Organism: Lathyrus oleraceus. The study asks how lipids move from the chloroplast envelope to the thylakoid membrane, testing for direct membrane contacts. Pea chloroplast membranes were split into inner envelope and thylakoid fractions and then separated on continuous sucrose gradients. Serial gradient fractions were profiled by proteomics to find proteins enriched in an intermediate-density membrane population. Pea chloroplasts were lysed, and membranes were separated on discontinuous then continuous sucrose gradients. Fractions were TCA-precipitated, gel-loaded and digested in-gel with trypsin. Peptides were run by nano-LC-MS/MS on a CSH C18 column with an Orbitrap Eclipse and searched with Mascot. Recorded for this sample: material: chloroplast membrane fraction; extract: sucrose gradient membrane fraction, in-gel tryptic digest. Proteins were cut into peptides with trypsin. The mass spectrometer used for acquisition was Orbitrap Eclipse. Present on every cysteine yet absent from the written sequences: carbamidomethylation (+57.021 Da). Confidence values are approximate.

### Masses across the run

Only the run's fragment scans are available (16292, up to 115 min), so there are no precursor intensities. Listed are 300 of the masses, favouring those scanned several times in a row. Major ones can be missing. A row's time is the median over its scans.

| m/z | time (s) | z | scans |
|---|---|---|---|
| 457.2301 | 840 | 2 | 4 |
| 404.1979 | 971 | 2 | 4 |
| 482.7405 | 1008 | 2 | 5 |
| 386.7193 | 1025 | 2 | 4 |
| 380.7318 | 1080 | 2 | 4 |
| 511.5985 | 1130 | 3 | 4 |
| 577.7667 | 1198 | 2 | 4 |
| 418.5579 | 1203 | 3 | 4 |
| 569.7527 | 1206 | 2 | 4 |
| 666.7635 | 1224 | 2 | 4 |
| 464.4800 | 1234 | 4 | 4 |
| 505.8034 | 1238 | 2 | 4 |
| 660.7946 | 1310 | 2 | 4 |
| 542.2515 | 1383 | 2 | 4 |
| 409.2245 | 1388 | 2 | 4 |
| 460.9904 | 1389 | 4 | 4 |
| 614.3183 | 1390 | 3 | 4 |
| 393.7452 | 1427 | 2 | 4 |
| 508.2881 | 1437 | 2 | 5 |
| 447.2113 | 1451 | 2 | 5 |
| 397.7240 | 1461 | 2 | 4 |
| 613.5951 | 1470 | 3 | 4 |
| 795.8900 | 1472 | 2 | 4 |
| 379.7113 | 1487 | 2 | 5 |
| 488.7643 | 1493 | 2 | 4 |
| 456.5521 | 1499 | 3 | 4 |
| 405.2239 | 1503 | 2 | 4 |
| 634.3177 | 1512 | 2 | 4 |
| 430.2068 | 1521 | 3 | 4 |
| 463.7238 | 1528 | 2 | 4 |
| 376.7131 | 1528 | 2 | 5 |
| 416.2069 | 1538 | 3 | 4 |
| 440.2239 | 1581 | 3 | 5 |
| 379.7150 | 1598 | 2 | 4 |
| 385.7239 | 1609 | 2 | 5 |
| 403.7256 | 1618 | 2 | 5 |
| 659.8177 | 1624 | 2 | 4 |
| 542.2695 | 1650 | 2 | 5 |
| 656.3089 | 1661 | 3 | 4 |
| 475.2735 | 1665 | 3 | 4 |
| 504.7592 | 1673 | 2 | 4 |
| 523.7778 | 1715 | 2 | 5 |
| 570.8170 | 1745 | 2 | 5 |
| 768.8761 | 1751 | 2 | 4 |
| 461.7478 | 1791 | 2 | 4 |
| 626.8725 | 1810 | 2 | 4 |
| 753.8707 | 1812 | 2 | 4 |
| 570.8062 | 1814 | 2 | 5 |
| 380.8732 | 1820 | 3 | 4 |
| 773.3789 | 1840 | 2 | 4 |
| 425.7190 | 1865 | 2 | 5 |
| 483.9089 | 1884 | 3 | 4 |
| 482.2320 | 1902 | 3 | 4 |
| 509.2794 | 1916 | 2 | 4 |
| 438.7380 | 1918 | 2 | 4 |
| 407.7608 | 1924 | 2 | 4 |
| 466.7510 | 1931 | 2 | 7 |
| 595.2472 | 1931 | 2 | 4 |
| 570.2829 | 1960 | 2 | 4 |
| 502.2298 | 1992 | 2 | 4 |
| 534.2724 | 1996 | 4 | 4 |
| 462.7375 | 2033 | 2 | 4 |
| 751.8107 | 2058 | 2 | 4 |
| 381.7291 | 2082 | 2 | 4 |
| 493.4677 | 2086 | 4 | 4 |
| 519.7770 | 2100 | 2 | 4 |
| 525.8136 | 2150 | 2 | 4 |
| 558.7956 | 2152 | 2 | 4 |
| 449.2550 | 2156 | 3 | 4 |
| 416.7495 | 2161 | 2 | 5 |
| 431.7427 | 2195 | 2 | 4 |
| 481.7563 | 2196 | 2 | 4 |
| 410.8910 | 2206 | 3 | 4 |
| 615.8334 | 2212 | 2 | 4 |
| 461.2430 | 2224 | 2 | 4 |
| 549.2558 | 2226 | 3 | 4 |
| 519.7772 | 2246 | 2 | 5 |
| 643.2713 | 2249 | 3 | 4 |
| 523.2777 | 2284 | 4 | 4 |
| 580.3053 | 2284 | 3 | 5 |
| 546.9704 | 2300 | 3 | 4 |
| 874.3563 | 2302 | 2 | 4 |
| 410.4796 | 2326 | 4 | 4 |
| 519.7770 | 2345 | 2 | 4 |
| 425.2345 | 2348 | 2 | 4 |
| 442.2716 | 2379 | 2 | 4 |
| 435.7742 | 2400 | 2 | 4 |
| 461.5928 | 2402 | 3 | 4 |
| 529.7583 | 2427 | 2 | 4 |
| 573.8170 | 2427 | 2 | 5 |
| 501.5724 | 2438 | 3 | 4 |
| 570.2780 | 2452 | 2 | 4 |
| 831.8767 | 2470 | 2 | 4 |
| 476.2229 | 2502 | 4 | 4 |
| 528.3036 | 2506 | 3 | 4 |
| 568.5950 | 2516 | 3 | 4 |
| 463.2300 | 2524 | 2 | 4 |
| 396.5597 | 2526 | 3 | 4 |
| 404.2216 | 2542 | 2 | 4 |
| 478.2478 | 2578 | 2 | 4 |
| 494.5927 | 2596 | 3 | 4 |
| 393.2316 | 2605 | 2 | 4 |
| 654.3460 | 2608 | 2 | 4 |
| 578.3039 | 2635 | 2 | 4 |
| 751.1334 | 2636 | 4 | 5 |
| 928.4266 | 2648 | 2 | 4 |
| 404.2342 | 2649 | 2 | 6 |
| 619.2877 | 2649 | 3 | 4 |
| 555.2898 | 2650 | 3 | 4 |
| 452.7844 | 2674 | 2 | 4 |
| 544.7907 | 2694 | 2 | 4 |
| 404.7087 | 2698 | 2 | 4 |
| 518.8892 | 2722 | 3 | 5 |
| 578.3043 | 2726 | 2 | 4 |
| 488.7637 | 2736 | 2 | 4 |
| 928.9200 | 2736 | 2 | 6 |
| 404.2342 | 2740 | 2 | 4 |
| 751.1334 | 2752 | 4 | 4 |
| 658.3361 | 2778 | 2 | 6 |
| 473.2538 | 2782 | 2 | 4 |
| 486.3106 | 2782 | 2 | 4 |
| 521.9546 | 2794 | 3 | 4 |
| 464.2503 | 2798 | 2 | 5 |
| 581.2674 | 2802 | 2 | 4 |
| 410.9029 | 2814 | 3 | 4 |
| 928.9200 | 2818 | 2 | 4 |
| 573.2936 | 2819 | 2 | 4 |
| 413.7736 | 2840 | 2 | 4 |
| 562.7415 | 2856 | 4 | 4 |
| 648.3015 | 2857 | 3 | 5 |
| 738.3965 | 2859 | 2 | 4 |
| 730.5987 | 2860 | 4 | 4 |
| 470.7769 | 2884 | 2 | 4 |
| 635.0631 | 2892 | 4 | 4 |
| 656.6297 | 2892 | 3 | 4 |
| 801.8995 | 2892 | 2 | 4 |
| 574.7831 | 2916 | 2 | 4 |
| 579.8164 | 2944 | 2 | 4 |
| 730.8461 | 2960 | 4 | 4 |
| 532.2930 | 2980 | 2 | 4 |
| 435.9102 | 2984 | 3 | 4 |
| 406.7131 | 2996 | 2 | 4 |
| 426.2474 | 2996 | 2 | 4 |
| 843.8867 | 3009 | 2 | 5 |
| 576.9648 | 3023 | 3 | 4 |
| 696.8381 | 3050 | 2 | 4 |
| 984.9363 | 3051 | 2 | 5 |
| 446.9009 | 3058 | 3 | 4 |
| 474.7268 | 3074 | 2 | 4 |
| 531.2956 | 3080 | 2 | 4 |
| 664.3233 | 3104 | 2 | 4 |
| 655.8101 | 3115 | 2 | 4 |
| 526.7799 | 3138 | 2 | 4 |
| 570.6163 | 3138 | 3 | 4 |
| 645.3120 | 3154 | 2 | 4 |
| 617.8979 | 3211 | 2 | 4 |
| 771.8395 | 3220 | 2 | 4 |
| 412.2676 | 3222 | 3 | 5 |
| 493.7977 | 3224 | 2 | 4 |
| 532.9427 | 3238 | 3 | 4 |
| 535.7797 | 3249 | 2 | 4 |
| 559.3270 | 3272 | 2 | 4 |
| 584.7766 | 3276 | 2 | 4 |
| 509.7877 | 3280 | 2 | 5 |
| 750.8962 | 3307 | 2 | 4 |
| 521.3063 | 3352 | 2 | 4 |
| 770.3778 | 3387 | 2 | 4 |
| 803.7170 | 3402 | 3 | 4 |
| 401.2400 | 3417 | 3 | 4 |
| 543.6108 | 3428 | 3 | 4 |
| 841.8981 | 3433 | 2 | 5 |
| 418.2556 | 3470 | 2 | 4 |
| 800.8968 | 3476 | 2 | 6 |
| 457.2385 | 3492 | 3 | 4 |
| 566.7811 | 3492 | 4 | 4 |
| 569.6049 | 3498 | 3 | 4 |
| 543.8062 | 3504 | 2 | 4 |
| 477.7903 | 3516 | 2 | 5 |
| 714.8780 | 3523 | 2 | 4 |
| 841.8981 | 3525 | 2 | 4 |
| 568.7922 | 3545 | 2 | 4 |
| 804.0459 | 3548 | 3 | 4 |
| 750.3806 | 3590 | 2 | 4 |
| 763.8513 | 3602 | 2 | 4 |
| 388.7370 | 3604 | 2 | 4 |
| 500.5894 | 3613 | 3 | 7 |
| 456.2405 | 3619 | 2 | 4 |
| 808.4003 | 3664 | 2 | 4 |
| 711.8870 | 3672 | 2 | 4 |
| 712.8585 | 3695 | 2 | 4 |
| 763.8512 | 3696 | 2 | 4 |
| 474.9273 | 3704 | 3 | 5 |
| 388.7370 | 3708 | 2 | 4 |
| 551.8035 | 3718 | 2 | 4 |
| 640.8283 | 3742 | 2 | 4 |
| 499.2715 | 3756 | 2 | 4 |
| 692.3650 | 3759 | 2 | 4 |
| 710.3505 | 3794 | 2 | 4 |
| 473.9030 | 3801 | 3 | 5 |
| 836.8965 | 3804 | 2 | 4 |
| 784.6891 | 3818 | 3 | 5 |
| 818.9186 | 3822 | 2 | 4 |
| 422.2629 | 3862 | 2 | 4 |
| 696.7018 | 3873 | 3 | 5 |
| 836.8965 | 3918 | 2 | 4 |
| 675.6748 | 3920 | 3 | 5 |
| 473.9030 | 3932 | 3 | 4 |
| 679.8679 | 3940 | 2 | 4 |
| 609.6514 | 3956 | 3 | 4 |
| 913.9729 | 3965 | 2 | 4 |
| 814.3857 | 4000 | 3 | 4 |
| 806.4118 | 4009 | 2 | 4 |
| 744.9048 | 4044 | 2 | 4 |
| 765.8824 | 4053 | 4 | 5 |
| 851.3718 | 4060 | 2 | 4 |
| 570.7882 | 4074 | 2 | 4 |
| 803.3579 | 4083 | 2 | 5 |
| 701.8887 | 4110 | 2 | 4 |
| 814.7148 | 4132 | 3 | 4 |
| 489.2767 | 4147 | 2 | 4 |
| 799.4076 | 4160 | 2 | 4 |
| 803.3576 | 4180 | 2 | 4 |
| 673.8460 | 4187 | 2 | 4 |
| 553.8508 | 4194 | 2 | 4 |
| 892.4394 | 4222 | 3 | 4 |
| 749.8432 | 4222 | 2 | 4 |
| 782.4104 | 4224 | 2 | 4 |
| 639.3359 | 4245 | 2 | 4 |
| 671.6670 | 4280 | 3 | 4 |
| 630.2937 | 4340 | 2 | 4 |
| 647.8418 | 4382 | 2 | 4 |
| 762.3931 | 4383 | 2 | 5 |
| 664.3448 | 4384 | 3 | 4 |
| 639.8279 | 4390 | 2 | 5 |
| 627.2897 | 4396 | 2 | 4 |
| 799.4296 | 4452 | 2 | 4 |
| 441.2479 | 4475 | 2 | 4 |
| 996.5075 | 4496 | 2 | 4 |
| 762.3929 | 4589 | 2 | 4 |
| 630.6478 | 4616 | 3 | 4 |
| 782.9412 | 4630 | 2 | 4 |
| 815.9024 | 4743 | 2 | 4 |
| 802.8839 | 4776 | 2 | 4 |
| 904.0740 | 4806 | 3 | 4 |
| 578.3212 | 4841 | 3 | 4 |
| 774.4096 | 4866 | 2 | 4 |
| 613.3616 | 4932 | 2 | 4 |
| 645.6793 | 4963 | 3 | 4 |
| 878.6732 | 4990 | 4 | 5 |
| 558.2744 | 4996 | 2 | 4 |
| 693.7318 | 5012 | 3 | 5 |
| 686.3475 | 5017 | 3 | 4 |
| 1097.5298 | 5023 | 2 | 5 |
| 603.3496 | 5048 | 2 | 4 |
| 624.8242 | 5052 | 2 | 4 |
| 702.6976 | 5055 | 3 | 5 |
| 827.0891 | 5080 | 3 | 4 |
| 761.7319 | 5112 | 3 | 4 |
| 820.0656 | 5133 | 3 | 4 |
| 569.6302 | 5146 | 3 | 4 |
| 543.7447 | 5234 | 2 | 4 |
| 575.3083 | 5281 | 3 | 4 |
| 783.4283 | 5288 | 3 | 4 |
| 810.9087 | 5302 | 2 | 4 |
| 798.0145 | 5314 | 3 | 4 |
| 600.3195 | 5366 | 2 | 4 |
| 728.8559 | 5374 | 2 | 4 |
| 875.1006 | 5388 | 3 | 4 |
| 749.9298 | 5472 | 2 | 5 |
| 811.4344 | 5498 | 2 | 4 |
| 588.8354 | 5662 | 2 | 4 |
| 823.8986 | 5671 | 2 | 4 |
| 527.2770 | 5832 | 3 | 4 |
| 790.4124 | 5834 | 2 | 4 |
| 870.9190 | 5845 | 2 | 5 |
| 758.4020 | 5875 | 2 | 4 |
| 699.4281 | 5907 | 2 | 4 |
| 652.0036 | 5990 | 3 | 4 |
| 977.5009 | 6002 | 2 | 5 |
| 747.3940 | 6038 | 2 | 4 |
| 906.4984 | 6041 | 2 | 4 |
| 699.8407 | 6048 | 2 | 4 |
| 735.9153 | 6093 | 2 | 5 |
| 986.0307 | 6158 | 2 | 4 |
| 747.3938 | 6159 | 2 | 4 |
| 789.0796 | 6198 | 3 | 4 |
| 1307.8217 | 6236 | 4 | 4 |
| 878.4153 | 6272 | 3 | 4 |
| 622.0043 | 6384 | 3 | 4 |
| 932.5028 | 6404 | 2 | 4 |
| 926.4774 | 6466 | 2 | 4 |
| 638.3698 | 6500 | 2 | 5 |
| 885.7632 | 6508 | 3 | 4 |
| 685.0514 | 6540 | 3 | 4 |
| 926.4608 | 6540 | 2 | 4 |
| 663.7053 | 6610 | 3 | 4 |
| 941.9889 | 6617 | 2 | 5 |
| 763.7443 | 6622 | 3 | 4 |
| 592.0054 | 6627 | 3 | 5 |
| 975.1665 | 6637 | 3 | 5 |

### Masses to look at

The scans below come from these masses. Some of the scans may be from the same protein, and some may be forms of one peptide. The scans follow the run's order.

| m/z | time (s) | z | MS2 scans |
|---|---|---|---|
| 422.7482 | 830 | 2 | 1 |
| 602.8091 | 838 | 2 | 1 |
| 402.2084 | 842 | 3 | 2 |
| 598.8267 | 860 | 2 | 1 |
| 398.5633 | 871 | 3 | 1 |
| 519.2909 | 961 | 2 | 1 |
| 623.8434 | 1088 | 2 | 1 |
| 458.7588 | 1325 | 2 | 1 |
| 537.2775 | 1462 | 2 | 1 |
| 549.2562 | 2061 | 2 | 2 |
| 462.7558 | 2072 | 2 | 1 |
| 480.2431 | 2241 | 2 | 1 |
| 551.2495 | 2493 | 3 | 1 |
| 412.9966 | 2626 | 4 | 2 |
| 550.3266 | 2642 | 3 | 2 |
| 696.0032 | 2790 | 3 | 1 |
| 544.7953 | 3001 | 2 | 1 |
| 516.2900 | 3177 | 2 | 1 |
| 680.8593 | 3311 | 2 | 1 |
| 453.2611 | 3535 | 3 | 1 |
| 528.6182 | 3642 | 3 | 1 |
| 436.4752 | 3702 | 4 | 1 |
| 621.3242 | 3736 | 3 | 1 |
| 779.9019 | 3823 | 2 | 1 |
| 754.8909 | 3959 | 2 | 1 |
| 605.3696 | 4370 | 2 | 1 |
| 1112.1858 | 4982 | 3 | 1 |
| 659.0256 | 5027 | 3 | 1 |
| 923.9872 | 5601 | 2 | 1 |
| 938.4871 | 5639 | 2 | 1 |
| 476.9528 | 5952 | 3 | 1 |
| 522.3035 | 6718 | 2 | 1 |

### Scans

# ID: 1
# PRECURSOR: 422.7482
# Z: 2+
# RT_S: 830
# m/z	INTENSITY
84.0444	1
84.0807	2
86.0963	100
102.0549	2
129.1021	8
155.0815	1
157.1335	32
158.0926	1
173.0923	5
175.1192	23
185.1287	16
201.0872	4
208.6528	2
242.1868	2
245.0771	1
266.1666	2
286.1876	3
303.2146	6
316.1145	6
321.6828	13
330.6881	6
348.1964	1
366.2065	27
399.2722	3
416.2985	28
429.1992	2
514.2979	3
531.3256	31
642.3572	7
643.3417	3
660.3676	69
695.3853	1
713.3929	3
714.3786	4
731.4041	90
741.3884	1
First choice: IAEDLKR
Confidence: 0.98
Runners-up: none found
Peak identities:
86.0963,imm. L/I
731.4041,y6
660.3676,y5
157.1335,a2
531.3256,y4
416.2985,y3
366.2065,y6++
175.1192,y1
185.1287,b2
321.6828,y5-H2O++
642.3572,y5-H2O
330.6881,y5++
303.2146,y2
316.1145,internal AED
173.0923,internal AE-CO
201.0872,internal AE
714.3786,y6-NH3
286.1876,y2-NH3
713.3929,y6-H2O
643.3417,y5-NH3
399.2722,y3-NH3
514.2979,y4-NH3
266.1666,y4++
429.1992,b4
84.0807,imm. K-NH3
242.1868,internal LK
102.0549,imm. E
245.0771,internal ED
84.0444,imm. E-H2O
158.0926,y1-NH3

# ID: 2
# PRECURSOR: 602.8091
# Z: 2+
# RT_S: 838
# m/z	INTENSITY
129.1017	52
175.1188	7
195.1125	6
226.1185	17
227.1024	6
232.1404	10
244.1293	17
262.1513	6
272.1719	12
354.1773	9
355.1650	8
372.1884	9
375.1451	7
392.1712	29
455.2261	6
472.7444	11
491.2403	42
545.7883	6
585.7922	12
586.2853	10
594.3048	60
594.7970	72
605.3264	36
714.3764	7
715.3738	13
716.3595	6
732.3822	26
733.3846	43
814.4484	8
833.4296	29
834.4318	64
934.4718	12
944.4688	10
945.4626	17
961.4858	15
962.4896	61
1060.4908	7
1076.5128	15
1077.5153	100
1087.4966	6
First choice: KDQTQIVCGR
Confidence: 0.99
Runners-up: none found
Peak identities:
491.2403,y4
833.4296,y7
392.1712,y3
732.3822,y6
244.1293,b2
226.1185,b2-H2O
961.4858,y8
1076.5128,y9
232.1404,y2
944.4688,y8-NH3
372.1884,b3
354.1773,b3-H2O
355.1650,b3-NH3
714.3764,b6
175.1188,y1
375.1451,y3-NH3
455.2261,b4-H2O
227.1024,b2-NH3

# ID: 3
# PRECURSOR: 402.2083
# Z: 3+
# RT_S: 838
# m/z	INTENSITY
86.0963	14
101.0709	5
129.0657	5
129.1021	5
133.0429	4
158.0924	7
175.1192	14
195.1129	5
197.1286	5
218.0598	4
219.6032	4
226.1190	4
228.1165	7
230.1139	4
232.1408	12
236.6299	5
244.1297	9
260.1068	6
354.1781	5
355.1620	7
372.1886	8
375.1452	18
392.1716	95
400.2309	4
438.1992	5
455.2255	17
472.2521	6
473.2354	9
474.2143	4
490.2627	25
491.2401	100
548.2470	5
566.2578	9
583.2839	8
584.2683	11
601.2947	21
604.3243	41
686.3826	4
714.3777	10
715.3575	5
The same neutral mass as scan 2, in a different charge state and at about the same time. Recurring here: scan 2's b2, b3, b6, y1, y2, y3 and y4.
First choice: KDQTQIVCGR
Confidence: 0.99
Runners-up: none found
Peak identities:
491.2401,y4
392.1716,y3
604.3243,y5
601.2947,b5
375.1452,y3-NH3
455.2255,b4-H2O
86.0963,imm. L/I
175.1192,y1
232.1408,y2
584.2683,b5-NH3
714.3777,b6
244.1297,b2
473.2354,b4
583.2839,b5-H2O
372.1886,b3
355.1620,b3-NH3
158.0924,y1-NH3
228.1165,b4-H2O++
260.1068,internal VC
354.1781,b3-H2O
101.0709,imm. Q
715.3575,y6-NH3
474.2143,y4-NH3
226.1190,b2-H2O
230.1139,internal QT
218.0598,internal CG
133.0429,imm. C(cam)
686.3826,a6

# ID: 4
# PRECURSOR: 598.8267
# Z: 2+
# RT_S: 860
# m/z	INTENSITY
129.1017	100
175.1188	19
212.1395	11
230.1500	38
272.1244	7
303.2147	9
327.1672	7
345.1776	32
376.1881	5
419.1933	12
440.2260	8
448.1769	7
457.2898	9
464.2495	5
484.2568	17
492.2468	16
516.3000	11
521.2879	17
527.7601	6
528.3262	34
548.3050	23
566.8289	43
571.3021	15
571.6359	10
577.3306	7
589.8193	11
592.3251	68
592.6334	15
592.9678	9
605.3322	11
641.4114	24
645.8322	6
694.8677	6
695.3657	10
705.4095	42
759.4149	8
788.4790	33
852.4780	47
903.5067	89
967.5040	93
First choice: TKDFIAAM(ox)KR
Confidence: 0.99
Runners-up: none found
Peak identities:
967.5040,y8
903.5067,y8-CH4SO
592.3251,y5
852.4780,y7
566.8289,parent-CH4SO++
705.4095,y6
230.1500,b2
528.3262,y5-CH4SO
788.4790,y7-CH4SO
345.1776,b3
641.4114,y6-CH4SO
548.3050,y9++
175.1188,y1
484.2568,y8++
521.2879,y4
492.2468,b4
212.1395,b2-H2O
589.8193,parent-H2O++
605.3322,b5
303.2147,y2
457.2898,y4-CH4SO
327.1672,b3-H2O
464.2495,a4
376.1881,internal DFI

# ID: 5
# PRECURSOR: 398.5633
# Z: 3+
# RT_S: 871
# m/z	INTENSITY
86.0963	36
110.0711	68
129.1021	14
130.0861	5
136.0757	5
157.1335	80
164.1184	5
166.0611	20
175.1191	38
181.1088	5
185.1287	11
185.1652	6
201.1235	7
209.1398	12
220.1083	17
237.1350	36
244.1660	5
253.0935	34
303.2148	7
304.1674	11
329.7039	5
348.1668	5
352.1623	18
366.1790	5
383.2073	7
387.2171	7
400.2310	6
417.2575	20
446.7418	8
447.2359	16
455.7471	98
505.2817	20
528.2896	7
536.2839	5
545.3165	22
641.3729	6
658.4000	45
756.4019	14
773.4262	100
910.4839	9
First choice: AIVHDLQNKR
Confidence: 0.99
Runners-up: none found
Peak identities:
773.4262,y6
455.7471,y7++
157.1335,a2
110.0711,imm. H
658.4000,y5
175.1191,y1
86.0963,imm. L/I
237.1350,internal VH
253.0935,internal HD
545.3165,y4
505.2817,y8++
417.2575,y3
352.1623,internal VHD
447.2359,y7-NH3++
756.4019,y6-NH3
209.1398,internal VH-CO
304.1674,y7+++
185.1287,b2
910.4839,y7
446.7418,y7-H2O++
303.2148,y2
387.2171,y6++
528.2896,y4-NH3
400.2310,y3-NH3
641.3729,y5-NH3
366.1790,internal HDL
536.2839,b5
329.7039,y5++

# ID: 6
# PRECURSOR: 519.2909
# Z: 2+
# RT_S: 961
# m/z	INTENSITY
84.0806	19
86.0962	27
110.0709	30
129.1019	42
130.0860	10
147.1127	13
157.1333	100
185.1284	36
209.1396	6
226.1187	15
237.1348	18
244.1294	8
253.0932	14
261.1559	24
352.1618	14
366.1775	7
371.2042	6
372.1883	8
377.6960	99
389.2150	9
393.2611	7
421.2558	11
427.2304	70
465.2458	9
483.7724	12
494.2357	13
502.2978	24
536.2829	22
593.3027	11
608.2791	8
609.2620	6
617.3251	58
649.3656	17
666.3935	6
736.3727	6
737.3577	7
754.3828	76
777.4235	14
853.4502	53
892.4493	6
Relative to scan 5, this peptide measures about 156.10 Da lighter. Shared peaks include scan 5's b2 and b5. Moved by the same mass: that scan's y2 to 147.1127 (y1 here), y3 to 261.1559 (y2 here), y4 to 389.2150 (y3 here), y5 to 502.2978 (y4 here), y6 to 617.3251 (y5 here).
First choice: AIVHDLQNK
Confidence: 0.99
Runners-up: none found
Peak identities:
157.1333,a2
377.6960,y6++
754.3828,y6
427.2304,y7++
617.3251,y5
853.4502,y7
129.1019,y1-H2O
185.1284,b2
110.0709,imm. H
86.0962,imm. L/I
261.1559,y2
502.2978,y4
536.2829,b5
84.0806,imm. K-NH3
237.1348,internal VH
649.3656,b6
253.0932,internal HD
777.4235,b7
352.1618,internal VHD
494.2357,internal HDLQ
147.1127,y1
483.7724,y8++
421.2558,b4
130.0860,y1-NH3
465.2458,internal IVHD
389.2150,y3
244.1294,y2-NH3
372.1883,y3-NH3
737.3577,y6-NH3
393.2611,a4
366.1775,internal HDL
736.3727,y6-H2O
209.1396,internal VH-CO
371.2042,y3-H2O

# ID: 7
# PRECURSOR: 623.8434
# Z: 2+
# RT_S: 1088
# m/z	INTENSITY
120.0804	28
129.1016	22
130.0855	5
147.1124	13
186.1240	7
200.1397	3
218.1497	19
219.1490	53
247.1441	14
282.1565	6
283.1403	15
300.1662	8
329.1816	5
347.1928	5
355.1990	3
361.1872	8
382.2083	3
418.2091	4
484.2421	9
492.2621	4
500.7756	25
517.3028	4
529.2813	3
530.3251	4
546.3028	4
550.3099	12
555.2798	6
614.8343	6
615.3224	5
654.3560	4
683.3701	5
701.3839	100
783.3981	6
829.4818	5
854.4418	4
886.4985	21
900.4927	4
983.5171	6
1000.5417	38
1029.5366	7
First choice: FVNGKPSGIEAK
Confidence: 0.99
Runners-up: none found
Peak identities:
701.3839,y7
219.1490,a2
1000.5417,y10
120.0804,imm. F
500.7756,y10++
129.1016,y1-H2O
886.4985,y9
218.1497,y2
247.1441,b2
147.1124,y1
550.3099,y11++
484.2421,internal PSGIE
361.1872,b3
300.1662,internal NGK
1029.5366,b10
186.1240,internal GK
983.5171,y10-NH3
555.2798,internal PSGIEA
614.8343,parent-H2O++
130.0855,y1-NH3
329.1816,y3-H2O
829.4818,y8
683.3701,y7-H2O
347.1928,y3
546.3028,b5
492.2621,y10-NH3++
517.3028,y5
900.4927,b9
418.2091,b4
200.1397,y2-H2O
355.1990,internal PSGI
529.2813,b5-NH3

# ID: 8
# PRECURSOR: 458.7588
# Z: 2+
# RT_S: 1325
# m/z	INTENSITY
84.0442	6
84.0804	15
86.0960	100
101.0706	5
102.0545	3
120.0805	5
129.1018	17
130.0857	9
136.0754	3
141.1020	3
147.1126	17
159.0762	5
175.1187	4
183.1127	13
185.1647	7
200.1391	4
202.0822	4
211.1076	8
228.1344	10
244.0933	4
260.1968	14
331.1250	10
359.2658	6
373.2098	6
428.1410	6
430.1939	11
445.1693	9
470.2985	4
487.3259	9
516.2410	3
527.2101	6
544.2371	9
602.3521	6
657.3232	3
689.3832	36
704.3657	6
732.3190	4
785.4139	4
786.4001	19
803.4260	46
First choice: INSDQVLK
Confidence: 0.99
Runners-up: none found
Peak identities:
86.0960,imm. L/I
803.4260,y7
689.3832,y6
786.4001,y7-NH3
129.1018,y1-H2O
147.1126,y1
84.0804,imm. K-NH3
260.1968,y2
430.1939,b4
331.1250,internal SDQ
228.1344,b2
130.0857,y1-NH3
445.1693,internal NSDQ
487.3259,y4
211.1076,b2-NH3
359.2658,y3
84.0442,imm. Q-NH3
602.3521,y5
101.0706,imm. Q
200.1391,a2
470.2985,y4-NH3
785.4139,y7-H2O
202.0822,internal NS
244.0933,internal DQ
657.3232,b6

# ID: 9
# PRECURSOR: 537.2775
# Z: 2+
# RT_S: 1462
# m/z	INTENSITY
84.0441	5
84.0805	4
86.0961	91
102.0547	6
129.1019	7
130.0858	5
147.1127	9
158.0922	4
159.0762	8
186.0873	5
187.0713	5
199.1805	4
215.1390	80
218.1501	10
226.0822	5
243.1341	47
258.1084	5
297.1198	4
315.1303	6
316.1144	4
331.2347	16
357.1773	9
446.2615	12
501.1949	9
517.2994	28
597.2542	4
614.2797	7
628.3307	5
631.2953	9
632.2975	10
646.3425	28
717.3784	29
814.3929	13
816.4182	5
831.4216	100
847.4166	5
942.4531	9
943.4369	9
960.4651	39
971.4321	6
First choice: IENAEADLAK
Confidence: 0.99
Runners-up: none found
Peak identities:
831.4216,y8
86.0961,imm. L/I
215.1390,a2
243.1341,b2
960.4651,y9
717.3784,y7
646.3425,y6
517.2994,y5
331.2347,y3
814.3929,y8-NH3
446.2615,y4
218.1501,y2
942.4531,y9-H2O
147.1127,y1
943.4369,y9-NH3
357.1773,b3
159.0762,internal AD-CO
129.1019,y1-H2O
315.1303,internal ENA
102.0547,imm. E
187.0713,internal AD
628.3307,y6-H2O
130.0858,y1-NH3
84.0441,imm. E-H2O
186.0873,internal NA
158.0922,internal NA-CO
84.0805,imm. K-NH3
316.1144,internal EAD
297.1198,internal ENA-H2O

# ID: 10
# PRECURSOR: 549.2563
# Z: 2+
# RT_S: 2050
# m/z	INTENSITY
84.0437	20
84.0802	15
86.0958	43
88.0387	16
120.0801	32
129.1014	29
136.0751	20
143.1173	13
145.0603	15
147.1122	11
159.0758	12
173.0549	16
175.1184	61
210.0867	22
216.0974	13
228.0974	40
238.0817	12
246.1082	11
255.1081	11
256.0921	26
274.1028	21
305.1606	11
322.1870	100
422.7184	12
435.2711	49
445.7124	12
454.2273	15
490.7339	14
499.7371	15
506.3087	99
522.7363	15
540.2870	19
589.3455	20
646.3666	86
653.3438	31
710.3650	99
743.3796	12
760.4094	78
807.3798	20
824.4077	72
First choice: DGTNGM(ox)AIFR
Confidence: 0.99
Runners-up: none found
Peak identities:
322.1870,y2
506.3087,y4
710.3650,y6
646.3666,y6-CH4SO
760.4094,y7-CH4SO
824.4077,y7
175.1184,y1
435.2711,y3
86.0958,imm. L/I
120.0801,imm. F
653.3438,y5
256.0921,b3-H2O
274.1028,b3
589.3455,y5-CH4SO
807.3798,y7-NH3
173.0549,b2
88.0387,a1
454.2273,y8-H2O++
145.0603,a2
216.0974,internal TN
159.0758,internal GT
305.1606,y2-NH3
246.1082,a3

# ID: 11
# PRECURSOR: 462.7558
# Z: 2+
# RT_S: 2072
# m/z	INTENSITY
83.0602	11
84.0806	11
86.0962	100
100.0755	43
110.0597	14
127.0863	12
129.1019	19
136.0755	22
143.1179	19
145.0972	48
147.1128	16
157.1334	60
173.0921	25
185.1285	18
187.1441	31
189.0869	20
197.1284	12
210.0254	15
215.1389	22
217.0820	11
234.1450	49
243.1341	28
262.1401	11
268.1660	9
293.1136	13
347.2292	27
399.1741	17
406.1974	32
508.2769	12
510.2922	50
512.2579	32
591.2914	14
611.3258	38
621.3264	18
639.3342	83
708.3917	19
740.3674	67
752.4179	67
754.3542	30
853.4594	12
First choice: ATIEYLSK
Confidence: 0.99
Runners-up: none found
Peak identities:
86.0962,imm. L/I
639.3342,y5
752.4179,y6
510.2922,y4
234.1450,y2
145.0972,a2
406.1974,internal IEY
187.1441,internal TI-CO
243.1341,internal IE
347.2292,y3
173.0921,b2
136.0755,imm. Y
215.1389,internal TI
129.1019,y1-H2O
621.3264,y5-H2O
147.1128,y1
293.1136,internal EY
853.4594,y7
197.1284,internal TI-H2O
84.0806,imm. K-NH3
268.1660,b3-H2O

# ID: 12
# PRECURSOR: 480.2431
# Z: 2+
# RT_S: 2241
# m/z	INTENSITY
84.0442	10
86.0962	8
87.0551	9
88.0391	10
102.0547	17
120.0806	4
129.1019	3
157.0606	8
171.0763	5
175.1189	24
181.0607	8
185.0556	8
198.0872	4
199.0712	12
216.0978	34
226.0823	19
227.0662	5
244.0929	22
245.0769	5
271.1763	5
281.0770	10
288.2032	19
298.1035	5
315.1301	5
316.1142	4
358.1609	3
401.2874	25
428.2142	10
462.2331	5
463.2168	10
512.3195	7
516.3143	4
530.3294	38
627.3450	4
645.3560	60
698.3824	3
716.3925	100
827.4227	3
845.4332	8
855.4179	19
First choice: NEADELLR
Confidence: 0.99
Runners-up: none found
Peak identities:
716.3925,y6
645.3560,y5
530.3294,y4
216.0978,a2
401.2874,y3
175.1189,y1
244.0929,b2
226.0823,b2-H2O
288.2032,y2
102.0547,imm. E
84.0442,imm. E-H2O
88.0391,imm. D
87.0551,a1
845.4332,y7
86.0962,imm. L/I
512.3195,y4-H2O
315.1301,b3
298.1035,b3-NH3
271.1763,y2-NH3
245.0769,internal DE
227.0662,b2-NH3
316.1142,internal EAD
627.3450,y5-H2O
827.4227,y7-H2O
698.3824,y6-H2O
358.1609,internal DEL

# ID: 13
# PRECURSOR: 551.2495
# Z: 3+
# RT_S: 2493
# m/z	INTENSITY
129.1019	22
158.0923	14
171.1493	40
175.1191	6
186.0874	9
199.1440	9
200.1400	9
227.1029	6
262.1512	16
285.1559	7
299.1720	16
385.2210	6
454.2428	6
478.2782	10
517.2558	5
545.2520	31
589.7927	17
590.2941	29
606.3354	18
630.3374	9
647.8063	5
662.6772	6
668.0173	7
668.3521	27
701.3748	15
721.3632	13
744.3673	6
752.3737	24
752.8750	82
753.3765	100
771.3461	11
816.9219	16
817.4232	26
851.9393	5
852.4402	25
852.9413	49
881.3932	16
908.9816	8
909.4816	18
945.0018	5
First choice: RDICPECDGAGFVR
Confidence: 0.99
Runners-up: none found
Peak identities:
545.2520,b4
606.3354,y6
881.3932,y8
158.0923,y1-NH3
721.3632,y7
771.3461,b6
478.2782,y4
385.2210,b3
175.1191,y1
517.2558,a4

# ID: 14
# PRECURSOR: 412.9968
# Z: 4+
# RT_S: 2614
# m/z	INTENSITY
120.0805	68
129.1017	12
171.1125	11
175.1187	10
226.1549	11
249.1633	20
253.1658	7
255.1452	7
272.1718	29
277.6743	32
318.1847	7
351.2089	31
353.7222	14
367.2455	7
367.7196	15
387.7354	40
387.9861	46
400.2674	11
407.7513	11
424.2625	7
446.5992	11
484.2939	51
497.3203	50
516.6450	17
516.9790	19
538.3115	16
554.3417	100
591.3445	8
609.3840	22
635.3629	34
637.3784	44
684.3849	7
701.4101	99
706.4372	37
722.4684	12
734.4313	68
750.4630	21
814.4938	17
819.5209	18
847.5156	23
First choice: TPLRPGGGVIFGPKPR
Confidence: 0.99
Runners-up: none found
Peak identities:
554.3417,y5
701.4101,y6
120.0805,imm. F
484.2939,y14+++
497.3203,y4
387.9861,y15++++ M+1
387.7354,y15++++
277.6743,y5++
351.2089,y6++
272.1718,y2
249.1633,y4++
516.9790,y15+++ M+1
814.4938,y7
516.6450,y15+++
171.1125,a2
400.2674,y3
446.5992,y13+++
226.1549,internal PK
407.7513,y7++
175.1187,y1
591.3445,y12++
684.3849,y6-NH3
255.1452,y2-NH3
367.2455,internal PLR

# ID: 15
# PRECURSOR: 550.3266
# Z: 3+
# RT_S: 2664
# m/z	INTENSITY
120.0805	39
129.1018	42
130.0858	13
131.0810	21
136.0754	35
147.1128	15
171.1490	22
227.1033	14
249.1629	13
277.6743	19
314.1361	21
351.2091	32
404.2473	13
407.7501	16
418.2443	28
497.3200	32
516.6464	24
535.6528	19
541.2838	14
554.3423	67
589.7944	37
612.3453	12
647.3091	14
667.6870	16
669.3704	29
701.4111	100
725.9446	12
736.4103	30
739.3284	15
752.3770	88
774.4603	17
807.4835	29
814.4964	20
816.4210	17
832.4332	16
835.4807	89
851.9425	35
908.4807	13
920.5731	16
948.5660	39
The same neutral mass as scan 14, in a different charge state. Shared peaks include that scan's y4++, y5, y5++, y6, y6++, y7, y7++ and y15+++.
First choice: TPLRPGGGVIFGPKPR
Confidence: 0.90
Runners-up: none found
Peak identities:
701.4111,y6
835.4807,b9
554.3423,y5
948.5660,b10
120.0805,imm. F
497.3200,y4
351.2091,y6++
736.4103,b8
807.4835,a9
418.2443,b9++
516.6464,y15+++
814.4964,y7
277.6743,y5++
774.4603,y15++
920.5731,a10
407.7501,y7++
249.1629,y4++
725.9446,y14++

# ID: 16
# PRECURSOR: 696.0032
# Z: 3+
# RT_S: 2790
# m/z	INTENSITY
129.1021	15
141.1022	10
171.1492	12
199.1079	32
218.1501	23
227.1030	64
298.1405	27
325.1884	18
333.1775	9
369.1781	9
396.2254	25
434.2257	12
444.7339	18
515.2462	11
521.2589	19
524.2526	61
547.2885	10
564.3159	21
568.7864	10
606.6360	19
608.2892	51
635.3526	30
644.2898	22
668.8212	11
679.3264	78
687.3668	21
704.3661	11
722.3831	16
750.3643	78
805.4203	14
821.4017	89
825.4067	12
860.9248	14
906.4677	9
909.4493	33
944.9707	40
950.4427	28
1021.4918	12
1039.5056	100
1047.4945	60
First choice: APLNPAASTTDPEAAASSTDAK
Confidence: 0.98
Runners-up: none found
Peak identities:
1039.5056,b11
821.4017,y9
679.3264,y7
750.3643,y8
227.1030,internal PE
524.2526,y11++
1047.4945,y11
608.2892,y6
199.1079,internal PE-CO
635.3526,b7
950.4427,y10
298.1405,internal PEA
396.2254,b4
218.1501,y2
564.3159,b6
521.2589,y5
325.1884,internal PLN
722.3831,b8
129.1021,y1-H2O
805.4203,b9-H2O
1021.4918,b11-H2O
434.2257,y4
515.2462,y11-H2O++
547.2885,b6-NH3
141.1022,a2
906.4677,b10-H2O
369.1781,internal PEAA
333.1775,y3

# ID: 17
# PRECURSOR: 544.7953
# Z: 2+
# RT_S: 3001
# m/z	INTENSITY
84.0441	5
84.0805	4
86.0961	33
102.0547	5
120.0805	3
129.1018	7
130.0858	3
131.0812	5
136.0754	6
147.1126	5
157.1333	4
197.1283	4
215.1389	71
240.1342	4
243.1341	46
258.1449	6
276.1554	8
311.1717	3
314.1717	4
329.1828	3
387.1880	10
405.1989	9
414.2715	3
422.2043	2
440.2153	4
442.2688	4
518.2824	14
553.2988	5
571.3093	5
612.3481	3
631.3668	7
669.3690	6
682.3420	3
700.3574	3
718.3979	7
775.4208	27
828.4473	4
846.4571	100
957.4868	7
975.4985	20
First choice: LEAGSLLEEK
Confidence: 0.99
Runners-up: none found
Peak identities:
846.4571,y8
215.1389,a2
243.1341,b2
86.0961,imm. L/I
775.4208,y7
975.4985,y9
518.2824,y4
387.1880,y3-H2O
405.1989,y3
276.1554,y2
631.3668,y5
129.1018,y1-H2O
957.4868,y9-H2O
718.3979,y6
258.1449,y2-H2O
147.1126,y1
102.0547,imm. E
571.3093,b6
553.2988,b6-H2O
84.0441,imm. E-H2O
84.0805,imm. K-NH3
440.2153,b5-H2O
314.1717,b3
828.4473,y8-H2O
130.0858,y1-NH3
329.1828,internal AGSL

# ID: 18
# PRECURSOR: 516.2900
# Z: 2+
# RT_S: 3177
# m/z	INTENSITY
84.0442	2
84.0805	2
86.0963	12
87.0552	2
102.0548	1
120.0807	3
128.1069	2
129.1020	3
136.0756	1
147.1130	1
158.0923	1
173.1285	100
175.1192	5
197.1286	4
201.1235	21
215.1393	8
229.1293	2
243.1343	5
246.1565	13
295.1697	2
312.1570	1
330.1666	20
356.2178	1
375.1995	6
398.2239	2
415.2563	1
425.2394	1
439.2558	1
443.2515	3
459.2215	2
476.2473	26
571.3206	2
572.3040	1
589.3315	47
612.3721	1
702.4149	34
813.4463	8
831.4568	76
First choice: SIEILTEAR
Confidence: 0.99
Runners-up: none found
Peak identities:
173.1285,a2
831.4568,y7
589.3315,y5
702.4149,y6
476.2473,y4
201.1235,b2
330.1666,b3
246.1565,y2
86.0963,imm. L/I
215.1393,internal LT
813.4463,y7-H2O
375.1995,y3
175.1192,y1
243.1343,internal IE
197.1286,internal LT-H2O
443.2515,b4
84.0442,imm. E-H2O
295.1697,y5++
459.2215,y4-NH3
571.3206,y5-H2O
229.1293,y2-NH3
102.0548,imm. E
356.2178,internal IEI
415.2563,a4
572.3040,y5-NH3
425.2394,b4-H2O
158.0923,y1-NH3
312.1570,b3-H2O

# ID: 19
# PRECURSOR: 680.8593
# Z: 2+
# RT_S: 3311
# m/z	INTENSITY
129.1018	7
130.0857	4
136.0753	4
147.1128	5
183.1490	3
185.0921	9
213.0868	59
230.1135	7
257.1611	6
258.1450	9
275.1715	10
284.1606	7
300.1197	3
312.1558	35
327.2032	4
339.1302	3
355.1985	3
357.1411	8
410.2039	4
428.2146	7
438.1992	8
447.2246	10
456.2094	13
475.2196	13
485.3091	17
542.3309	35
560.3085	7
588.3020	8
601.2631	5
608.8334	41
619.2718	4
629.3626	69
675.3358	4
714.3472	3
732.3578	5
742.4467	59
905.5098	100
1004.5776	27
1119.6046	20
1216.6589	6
First choice: GSPDVYLSGPIQK
Confidence: 0.99
Runners-up: none found
Peak identities:
905.5098,y8
629.3626,y6
213.0868,internal PD
742.4467,y7
608.8334,y11++
312.1558,internal PDV
542.3309,y5
1004.5776,y9
1119.6046,y10
485.3091,y4
456.2094,b5
475.2196,internal PDVY
275.1715,y2
258.1450,y2-NH3
185.0921,internal SP
438.1992,b5-H2O
357.1411,b4
588.3020,internal PDVYL
560.3085,y10++
129.1018,y1-H2O
428.2146,a5
1216.6589,y11
257.1611,y2-H2O
147.1128,y1
732.3578,b7
601.2631,b6-H2O
136.0753,imm. Y
619.2718,b6
675.3358,internal PDVYLS
130.0857,y1-NH3
714.3472,b7-H2O
339.1302,b4-H2O
300.1197,internal SPD
355.1985,internal LSGP

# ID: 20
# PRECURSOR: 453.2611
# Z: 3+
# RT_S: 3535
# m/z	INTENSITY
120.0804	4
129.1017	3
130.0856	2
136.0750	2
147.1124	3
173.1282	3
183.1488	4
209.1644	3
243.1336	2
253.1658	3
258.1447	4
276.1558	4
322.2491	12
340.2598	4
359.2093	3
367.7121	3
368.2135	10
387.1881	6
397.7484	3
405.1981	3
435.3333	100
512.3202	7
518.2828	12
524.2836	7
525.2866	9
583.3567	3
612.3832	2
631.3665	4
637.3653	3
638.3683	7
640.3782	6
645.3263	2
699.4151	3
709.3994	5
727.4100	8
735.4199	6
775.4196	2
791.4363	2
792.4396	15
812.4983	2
Against scan 17, this peptide measures about 269.19 Da heavier. Recurring here: that scan's y1, y2, y3, y4, y5 and y7. Moved by the same mass: scan 17's b2 to 512.3202 (b4 here), b3 to 583.3567 (b5 here).
First choice: IRLEAGSLLEEK
Confidence: 0.99
Runners-up: none found
Peak identities:
518.2828,y4
727.4100,b7
512.3202,b4
387.1881,y3-H2O
640.3782,b6
709.3994,b7-H2O
276.1558,y2
258.1447,y2-H2O
631.3665,y5
129.1017,y1-H2O
583.3567,b5
699.4151,a7
405.1981,y3
147.1124,y1
253.1658,b2-NH3
775.4196,y7
130.0856,y1-NH3
612.3832,a6

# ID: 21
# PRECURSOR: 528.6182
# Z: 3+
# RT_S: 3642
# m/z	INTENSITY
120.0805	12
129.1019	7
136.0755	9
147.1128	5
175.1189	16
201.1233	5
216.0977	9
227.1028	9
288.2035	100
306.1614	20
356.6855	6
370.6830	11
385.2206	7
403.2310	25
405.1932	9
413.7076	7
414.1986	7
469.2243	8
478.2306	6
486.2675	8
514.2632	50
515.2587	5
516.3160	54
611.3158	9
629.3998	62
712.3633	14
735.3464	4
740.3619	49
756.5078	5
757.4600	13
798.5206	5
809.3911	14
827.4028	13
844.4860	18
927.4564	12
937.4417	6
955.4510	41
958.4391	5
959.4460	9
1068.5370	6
First choice: LRDEPESQLLDIR
Confidence: 0.99
Runners-up: none found
Peak identities:
288.2035,y2
629.3998,y5
516.3160,y4
514.2632,b4
740.3619,b6
955.4510,b8
403.2310,y3
306.1614,b5++
844.4860,y7
175.1189,y1
712.3633,a6
757.4600,y6
927.4564,a8
370.6830,b6++
227.1028,internal EP
216.0977,internal SQ
405.1932,b7-H2O++
611.3158,b5
469.2243,b8-H2O++
486.2675,a4
385.2206,b3
414.1986,b7++
937.4417,b8-H2O
1068.5370,b9
478.2306,b8++

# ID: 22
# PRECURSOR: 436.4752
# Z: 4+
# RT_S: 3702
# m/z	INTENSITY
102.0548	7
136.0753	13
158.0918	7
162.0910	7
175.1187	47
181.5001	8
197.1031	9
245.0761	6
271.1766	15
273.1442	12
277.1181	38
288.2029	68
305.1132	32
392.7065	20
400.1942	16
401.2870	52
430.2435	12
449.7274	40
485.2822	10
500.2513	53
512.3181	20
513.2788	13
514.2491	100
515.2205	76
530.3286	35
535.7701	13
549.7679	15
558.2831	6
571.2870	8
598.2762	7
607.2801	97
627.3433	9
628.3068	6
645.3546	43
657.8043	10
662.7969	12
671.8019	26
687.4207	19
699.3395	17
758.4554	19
Relative to scan 12, this peptide measures about 783.40 Da heavier. The peaks in common include scan 12's y1, y2, y3, y4 and y5.
First choice: GRADDIRNEADELLR
Confidence: 0.99
Runners-up: none found
Peak identities:
514.2491,b9++
607.2801,b11++
515.2205,b5
288.2029,y2
401.2870,y3
175.1187,y1
645.3546,y5
449.7274,b8++
530.3286,y4
671.8019,b12++
512.3181,y4-H2O
392.7065,b7++
400.1942,b4
271.1766,y2-NH3
549.7679,b10++
513.2788,internal IRNE
662.7969,b12-H2O++
197.1031,b2-NH3
627.3433,y5-H2O
158.0918,y1-NH3
598.2762,b11-H2O++
102.0548,imm. E
628.3068,b6
245.0761,internal DE

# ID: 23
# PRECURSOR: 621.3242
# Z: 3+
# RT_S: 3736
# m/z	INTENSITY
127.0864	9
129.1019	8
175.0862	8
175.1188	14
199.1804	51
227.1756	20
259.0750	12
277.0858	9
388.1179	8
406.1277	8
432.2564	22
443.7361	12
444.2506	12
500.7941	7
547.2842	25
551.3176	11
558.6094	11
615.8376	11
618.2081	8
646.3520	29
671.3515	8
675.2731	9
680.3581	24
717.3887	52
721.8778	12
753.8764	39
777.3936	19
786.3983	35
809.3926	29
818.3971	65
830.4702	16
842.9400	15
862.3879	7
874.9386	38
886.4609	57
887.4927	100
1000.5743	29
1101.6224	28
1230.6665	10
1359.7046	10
First choice: ILEM(ox)EETIGLAVDKER
Confidence: 0.99
Runners-up: none found
Peak identities:
887.4927,y8
818.3971,y14++
717.3887,y6
199.1804,a2
753.8764,y13++
874.9386,y15++
786.3983,y14-CH4SO++
646.3520,y5
809.3926,y14-H2O++
1000.5743,y9
1101.6224,y10
547.2842,y4
680.3581,y12++
432.2564,y3
227.1756,b2
830.4702,y7
842.9400,y15-CH4SO++
175.1188,y1
444.2506,y8++
259.0750,internal EM(ox)-H2O
721.8778,y13-CH4SO++
615.8376,y11++
551.3176,y10++
1230.6665,y11
1359.7046,y12
277.0858,internal EM(ox)
671.3515,y12-H2O++
388.1179,internal EM(ox)E-H2O
406.1277,internal EM(ox)E
862.3879,b7
500.7941,y9++

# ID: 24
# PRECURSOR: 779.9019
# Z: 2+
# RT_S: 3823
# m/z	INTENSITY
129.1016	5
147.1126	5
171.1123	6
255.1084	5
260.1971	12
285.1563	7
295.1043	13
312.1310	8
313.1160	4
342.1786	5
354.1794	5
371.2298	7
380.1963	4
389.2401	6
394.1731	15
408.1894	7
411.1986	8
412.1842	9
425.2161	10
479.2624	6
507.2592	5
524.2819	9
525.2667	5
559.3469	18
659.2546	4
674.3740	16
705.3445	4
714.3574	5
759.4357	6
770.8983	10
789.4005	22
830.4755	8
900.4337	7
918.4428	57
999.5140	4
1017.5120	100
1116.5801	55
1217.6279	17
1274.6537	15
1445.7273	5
First choice: IGNGTVVEDDGLELK
Confidence: 0.99
Runners-up: none found
Peak identities:
1017.5120,y9
918.4428,y8
1116.5801,y10
789.4005,y7
559.3469,y5
1217.6279,y11
674.3740,y6
1274.6537,y12
260.1971,y2
770.8983,parent-H2O++
425.2161,b5-H2O
524.2819,b6-H2O
900.4337,y8-H2O
371.2298,y3-H2O
285.1563,b3
389.2401,y3
171.1123,b2
342.1786,b4
147.1126,y1
129.1016,y1-H2O
1445.7273,y14
525.2667,b6-NH3
714.3574,y14-H2O++

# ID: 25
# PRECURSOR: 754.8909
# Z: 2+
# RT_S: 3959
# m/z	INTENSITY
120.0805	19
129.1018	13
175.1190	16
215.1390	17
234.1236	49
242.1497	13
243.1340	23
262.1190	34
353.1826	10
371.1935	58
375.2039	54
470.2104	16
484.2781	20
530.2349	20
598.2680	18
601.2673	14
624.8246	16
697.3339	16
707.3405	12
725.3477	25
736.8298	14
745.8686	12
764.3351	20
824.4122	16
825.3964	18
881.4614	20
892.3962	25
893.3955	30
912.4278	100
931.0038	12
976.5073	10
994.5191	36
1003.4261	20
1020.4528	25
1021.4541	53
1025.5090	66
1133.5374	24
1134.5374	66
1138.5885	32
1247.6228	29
First choice: IEQLLSQVQCYK
Confidence: 0.99
Runners-up: none found
Peak identities:
912.4278,y7
1025.5090,y8
371.1935,b3
1138.5885,y9
243.1340,b2
484.2781,b4
598.2680,y4
825.3964,y6
215.1390,a2
470.2104,y3
697.3339,y5
624.8246,y10-H2O++
129.1018,y1-H2O
353.1826,b3-H2O

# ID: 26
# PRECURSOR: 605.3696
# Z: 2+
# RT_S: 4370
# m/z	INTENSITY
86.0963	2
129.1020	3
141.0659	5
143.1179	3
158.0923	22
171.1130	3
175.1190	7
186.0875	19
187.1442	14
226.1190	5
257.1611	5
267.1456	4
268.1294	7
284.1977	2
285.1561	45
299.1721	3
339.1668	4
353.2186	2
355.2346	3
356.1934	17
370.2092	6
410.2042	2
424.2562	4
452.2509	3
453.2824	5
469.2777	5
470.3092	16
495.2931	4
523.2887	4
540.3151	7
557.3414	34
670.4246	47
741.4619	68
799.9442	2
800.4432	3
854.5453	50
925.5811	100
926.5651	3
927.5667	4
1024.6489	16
First choice: NAVALALSPVVR
Confidence: 0.99
Runners-up: none found
Peak identities:
925.5811,y9
741.4619,y7
854.5453,y8
670.4246,y6
285.1561,b3
557.3414,y5
158.0923,a2
186.0875,b2
356.1934,b4
470.3092,y4
1024.6489,y10
268.1294,b3-NH3
540.3151,b6
175.1190,y1
469.2777,b5
453.2824,y4-NH3
257.1611,a3
339.1668,b4-NH3
523.2887,b6-NH3
267.1456,b3-H2O
171.1130,internal AV
452.2509,b5-NH3
143.1179,internal AV-CO
355.2346,internal AVAL
86.0963,imm. L/I
284.1977,internal VAL

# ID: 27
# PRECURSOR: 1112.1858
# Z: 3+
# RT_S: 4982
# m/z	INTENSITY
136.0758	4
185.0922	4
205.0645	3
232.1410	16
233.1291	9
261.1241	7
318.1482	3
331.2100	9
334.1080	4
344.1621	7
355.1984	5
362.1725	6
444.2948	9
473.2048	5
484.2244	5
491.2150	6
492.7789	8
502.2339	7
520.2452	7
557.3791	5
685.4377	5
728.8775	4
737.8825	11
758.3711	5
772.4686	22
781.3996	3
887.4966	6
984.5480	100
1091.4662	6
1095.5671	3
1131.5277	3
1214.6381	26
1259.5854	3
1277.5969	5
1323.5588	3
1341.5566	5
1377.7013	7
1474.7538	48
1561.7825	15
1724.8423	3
First choice: GLTTM(ox)PSSSASLQGM(ox)EYSPYTEPDSGALLVGR
Confidence: 0.90
Runners-up: none found
Peak identities:
984.5480,y10
1474.7538,y14
1214.6381,y12
772.4686,y8
232.1410,y2
1561.7825,y15
737.8825,y14++
331.2100,y3
233.1291,internal PY-CO
444.2948,y4
492.7789,y10++
520.2452,b5
261.1241,internal PY
502.2339,b5-H2O
1377.7013,y13
344.1621,internal PYT-H2O
491.2150,internal PYTE
887.4966,y9
362.1725,internal PYT
685.4377,y7
1277.5969,b13
557.3791,y5
355.1984,b4-H2O
136.0758,imm. Y
334.1080,internal GM(ox)E
728.8775,y14-H2O++
185.0922,internal PS
781.3996,y15++
1131.5277,b12-H2O
205.0645,internal GM(ox)
1724.8423,y16
1259.5854,b13-H2O

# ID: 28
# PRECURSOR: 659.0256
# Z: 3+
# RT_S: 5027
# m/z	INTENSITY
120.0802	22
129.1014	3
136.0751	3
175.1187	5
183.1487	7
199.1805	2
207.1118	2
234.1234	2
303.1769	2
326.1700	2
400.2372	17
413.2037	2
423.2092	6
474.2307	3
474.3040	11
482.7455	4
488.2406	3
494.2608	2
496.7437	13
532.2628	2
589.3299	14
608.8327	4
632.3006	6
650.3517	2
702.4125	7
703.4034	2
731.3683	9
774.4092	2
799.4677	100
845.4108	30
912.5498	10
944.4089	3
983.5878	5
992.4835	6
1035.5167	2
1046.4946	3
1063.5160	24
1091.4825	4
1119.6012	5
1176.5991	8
First choice: KGSGASSGVNFAIPIDSVIR
Confidence: 0.99
Runners-up: none found
Peak identities:
799.4677,y7
845.4108,b10
1063.5160,b12
120.0802,imm. F
400.2372,y7++
589.3299,y5
496.7437,b11++
474.3040,y4
912.5498,y8
731.3683,b9
1176.5991,b13
702.4125,y6
632.3006,b8
423.2092,b10++
992.4835,b11
983.5878,y9
175.1187,y1
1046.4946,b12-NH3
532.2628,b12++
326.1700,internal PID
413.2037,internal PIDS
1035.5167,a12

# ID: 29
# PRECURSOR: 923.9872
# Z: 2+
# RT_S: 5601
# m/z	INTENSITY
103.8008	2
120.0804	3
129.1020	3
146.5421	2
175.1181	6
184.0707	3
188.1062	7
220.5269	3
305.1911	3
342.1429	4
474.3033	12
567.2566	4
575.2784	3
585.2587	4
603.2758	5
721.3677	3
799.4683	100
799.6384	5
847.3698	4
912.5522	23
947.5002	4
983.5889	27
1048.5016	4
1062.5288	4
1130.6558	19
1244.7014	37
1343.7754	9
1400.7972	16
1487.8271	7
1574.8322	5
Compared with scan 28, the neutral mass is about 128.10 Da lighter. The peaks in common include scan 28's y1, y4, y7, y8 and y9. Moved by the same mass: that scan's b9 to 603.2758 (b8 here), b13 to 1048.5016 (b12 here).
First choice: GSGASSGVNFAIPIDSVIR
Confidence: 0.99
Runners-up: none found
Peak identities:
799.4683,y7
1244.7014,y11
983.5889,y9
912.5522,y8
1130.6558,y10
1400.7972,y13
474.3033,y4
1343.7754,y12
1487.8271,y14
175.1181,y1
603.2758,b8
1574.8322,y15
585.2587,b8-H2O
1048.5016,b12
342.1429,b5-H2O
847.3698,b10-NH3
575.2784,a8
120.0804,imm. F
184.0707,b3-H2O

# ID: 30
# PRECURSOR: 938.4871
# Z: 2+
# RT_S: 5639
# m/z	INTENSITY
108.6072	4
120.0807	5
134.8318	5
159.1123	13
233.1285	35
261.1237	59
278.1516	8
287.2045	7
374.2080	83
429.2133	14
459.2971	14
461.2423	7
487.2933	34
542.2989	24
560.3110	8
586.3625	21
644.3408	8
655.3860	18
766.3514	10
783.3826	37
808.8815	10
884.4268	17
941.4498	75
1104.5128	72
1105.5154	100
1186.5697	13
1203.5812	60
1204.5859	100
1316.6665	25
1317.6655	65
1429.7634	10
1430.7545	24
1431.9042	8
First choice: SVPYLIVYGTPYSNRF
Confidence: 0.90
Runners-up: none found
Peak identities:
374.2080,internal PYL
941.4498,y8
1104.5128,y9
1203.5812,y10
261.1237,internal PY
783.3826,y6
233.1285,internal PY-CO
487.2933,internal PYLI
1316.6665,y11
542.2989,b5-H2O
586.3625,internal PYLIV
655.3860,b6-H2O
884.4268,y7
429.2133,b4-H2O
159.1123,a2
1429.7634,y12
766.3514,y6-NH3
560.3110,b5
120.0807,imm. F

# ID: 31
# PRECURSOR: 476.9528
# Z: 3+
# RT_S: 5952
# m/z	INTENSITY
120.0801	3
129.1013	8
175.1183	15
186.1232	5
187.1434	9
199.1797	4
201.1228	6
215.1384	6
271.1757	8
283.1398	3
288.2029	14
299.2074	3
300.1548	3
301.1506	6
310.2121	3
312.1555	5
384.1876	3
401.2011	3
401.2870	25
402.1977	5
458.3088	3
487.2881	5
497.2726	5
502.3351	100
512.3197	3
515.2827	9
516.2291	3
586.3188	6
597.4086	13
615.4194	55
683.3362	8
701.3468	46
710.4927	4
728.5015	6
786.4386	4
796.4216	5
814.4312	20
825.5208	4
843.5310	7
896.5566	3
First choice: GKDTIADILTLIR
Confidence: 0.99
Runners-up: none found
Peak identities:
502.3351,y4
615.4194,y5
701.3468,b7
401.2870,y3
814.4312,b8
175.1183,y1
288.2029,y2
597.4086,y5-H2O
515.2827,b5
187.1434,internal TI-CO
271.1757,y2-NH3
683.3362,b7-H2O
843.5310,y7
586.3188,b6
728.5015,y6
301.1506,b3
215.1384,internal TI
796.4216,b8-H2O
402.1977,b4
497.2726,b5-H2O
186.1232,b2
487.2881,a5
786.4386,a8
710.4927,y6-H2O
825.5208,y7-H2O
896.5566,y8-H2O
401.2011,internal DTIA
299.2074,y5-H2O++
283.1398,b3-H2O
300.1548,internal IAD
384.1876,b4-H2O

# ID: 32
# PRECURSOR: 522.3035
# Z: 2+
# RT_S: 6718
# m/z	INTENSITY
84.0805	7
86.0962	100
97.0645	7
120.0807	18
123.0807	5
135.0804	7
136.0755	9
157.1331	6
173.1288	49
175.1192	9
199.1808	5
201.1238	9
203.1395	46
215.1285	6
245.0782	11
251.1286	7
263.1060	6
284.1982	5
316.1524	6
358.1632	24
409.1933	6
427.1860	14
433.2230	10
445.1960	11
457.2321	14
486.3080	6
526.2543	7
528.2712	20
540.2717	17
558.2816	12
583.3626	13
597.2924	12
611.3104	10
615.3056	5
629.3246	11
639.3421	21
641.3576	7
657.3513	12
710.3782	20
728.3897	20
First choice: SIDELVAILA
Confidence: 0.99
Runners-up: none found
Peak identities:
86.0962,imm. L/I
173.1288,a2
203.1395,y2
358.1632,internal IDE
639.3421,b6-H2O
728.3897,b7
710.3782,b7-H2O
540.2717,b5-H2O
457.2321,internal DELV
427.1860,b4-H2O
657.3513,b6
558.2816,b5
445.1960,b4
245.0782,internal DE
201.1238,b2
316.1524,b3
284.1982,internal LVA

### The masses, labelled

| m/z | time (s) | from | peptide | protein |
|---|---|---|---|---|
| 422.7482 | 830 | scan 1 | IAEDLKR | ATP-dependent Clp protease proteolytic subunit (A0A9D4XC21) |
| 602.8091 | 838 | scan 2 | KDQTQIVCGR | Uncharacterized protein (A0A9D5B563) |
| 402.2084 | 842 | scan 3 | KDQTQIVCGR | Uncharacterized protein (A0A9D5B563) |
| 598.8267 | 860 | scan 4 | TKDFIAAM(ox)KR | Large ribosomal subunit protein uL4c (A0A9D4XMU7) |
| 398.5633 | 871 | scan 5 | AIVHDLQNKR | Large ribosomal subunit protein uL4c (A0A9D4XMU7) |
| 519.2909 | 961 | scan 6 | AIVHDLQNK | Large ribosomal subunit protein uL4c (A0A9D4XMU7) |
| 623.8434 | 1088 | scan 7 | FVNGKPSGIEAK | Photosystem II reaction center Psb28 protein (A0A9D5A4L6) |
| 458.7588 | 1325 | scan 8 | INSDQVLK | ATP-dependent zinc metalloprotease FTSH 7 (A0A9D5BFK3) |
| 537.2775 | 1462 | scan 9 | IENAEADLAK | Uncharacterized protein (A0A9D4WBJ9) |
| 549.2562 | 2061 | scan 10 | DGTNGM(ox)AIFR | Photosystem II reaction center Psb28 protein (A0A9D5A4L6) |
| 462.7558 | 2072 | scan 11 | ATIEYLSK | Preprotein translocase subunit scy2 (A0A9D5AWC1) |
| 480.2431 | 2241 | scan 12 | NEADELLR | ATP-dependent Clp protease proteolytic subunit (A0A9D4XC21) |
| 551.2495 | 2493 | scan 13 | RDICPECDGAGFVR | Uncharacterized protein (A0A9D5B563) |
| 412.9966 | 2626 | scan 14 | TPLRPGGGVIFGPKPR | Large ribosomal subunit protein uL4c (A0A9D4XMU7) |
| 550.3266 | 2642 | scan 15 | TPLRPGGGVIFGPKPR | Large ribosomal subunit protein uL4c (A0A9D4XMU7) |
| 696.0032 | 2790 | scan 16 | APLNPAASTTDPEAAASSTDAK | Uncharacterized protein (A0A9D5H0A1) |
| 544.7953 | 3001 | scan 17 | LEAGSLLEEK | Uncharacterized protein (A0A9D4WBJ9) |
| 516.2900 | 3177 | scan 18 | SIEILTEAR | Uncharacterized protein (A0A9D4WBJ9) |
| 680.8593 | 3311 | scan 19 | GSPDVYLSGPIQK | Zeta-carotene desaturase (A0A9D5A5I4) |
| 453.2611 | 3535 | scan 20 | IRLEAGSLLEEK | Uncharacterized protein (A0A9D4WBJ9) |
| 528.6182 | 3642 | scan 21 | LRDEPESQLLDIR | Rhodanese-like domain-containing protein 4A, chloroplastic (A0A9D4Y122) |
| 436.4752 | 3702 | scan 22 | GRADDIRNEADELLR | ATP-dependent Clp protease proteolytic subunit (A0A9D4XC21) |
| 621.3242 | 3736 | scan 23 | ILEM(ox)EETIGLAVDKER | Uncharacterized protein (A0A9D4WBJ9) |
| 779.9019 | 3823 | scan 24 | IGNGTVVEDDGLELK | monogalactosyldiacylglycerol synthase (A0A9D4W2X5) |
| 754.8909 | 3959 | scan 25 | IEQLLSQVQCYK | Uncharacterized protein (A0A9D4WBJ9) |
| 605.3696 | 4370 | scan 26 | NAVALALSPVVR | Zeta-carotene desaturase (A0A9D5A5I4) |
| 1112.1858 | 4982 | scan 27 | GLTTM(ox)PSSSASLQGM(ox)EYSPYTEPDSGALLVGR | Transmembrane protein (A0A9D4WQU3) |
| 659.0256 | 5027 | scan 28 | KGSGASSGVNFAIPIDSVIR | Protease Do-like 5 (A0A9D5BPN0) |
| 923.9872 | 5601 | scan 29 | GSGASSGVNFAIPIDSVIR | Protease Do-like 5 (A0A9D5BPN0) |
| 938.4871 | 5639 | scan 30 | SVPYLIVYGTPYSNRF | Protease Do-like 5 (A0A9D5BPN0) |
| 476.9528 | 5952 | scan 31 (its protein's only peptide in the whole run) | GKDTIADILTLIR | rps8 (rests on one peptide) |
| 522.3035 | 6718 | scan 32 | SIDELVAILA | Photosynthetic NDH subunit of lumenal location 2 (A0A9D4YFL2) |

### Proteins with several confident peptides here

- Scans 1, 12 and 22: 3 peptides of ATP-dependent Clp protease proteolytic subunit (KIW84_042131, A0A9D4XC21). These scans cover residues 207-221 and 241-247 of its 285 residues.
- Scans 2, 3 and 13: 2 peptides of Uncharacterized protein (KIW84_034425, A0A9D5B563). These scans cover residues 110-123 and 136-145 of its 158 residues.
- Scans 4, 5, 6, 14 and 15: 4 peptides of Large ribosomal subunit protein uL4c (KIW84_046333, A0A9D4XMU7). These scans cover residues 89-98, 133-148 and 190-199 of its 313 residues.
- Scans 7 and 10: 2 peptides of Photosystem II reaction center Psb28 protein (KIW84_061754, A0A9D5A4L6). These scans cover residues 96-105 and 142-153 of its 183 residues.
- Scans 9, 17, 18, 20, 23 and 25: 6 peptides of Uncharacterized protein (KIW84_064008, A0A9D4WBJ9). These scans cover residues 138-149, 233-248, 267-275, 394-405 and 520-529 of its 686 residues.
- Scans 19 and 26: 2 peptides of Zeta-carotene desaturase (KIW84_063968, A0A9D5A5I4). These scans cover residues 194-205 and 284-296 of its 576 residues.
- Scans 28, 29 and 30: 3 peptides of Protease Do-like 5 (KIW84_015113, A0A9D5BPN0). These scans cover residues 276-311 of its 311 residues.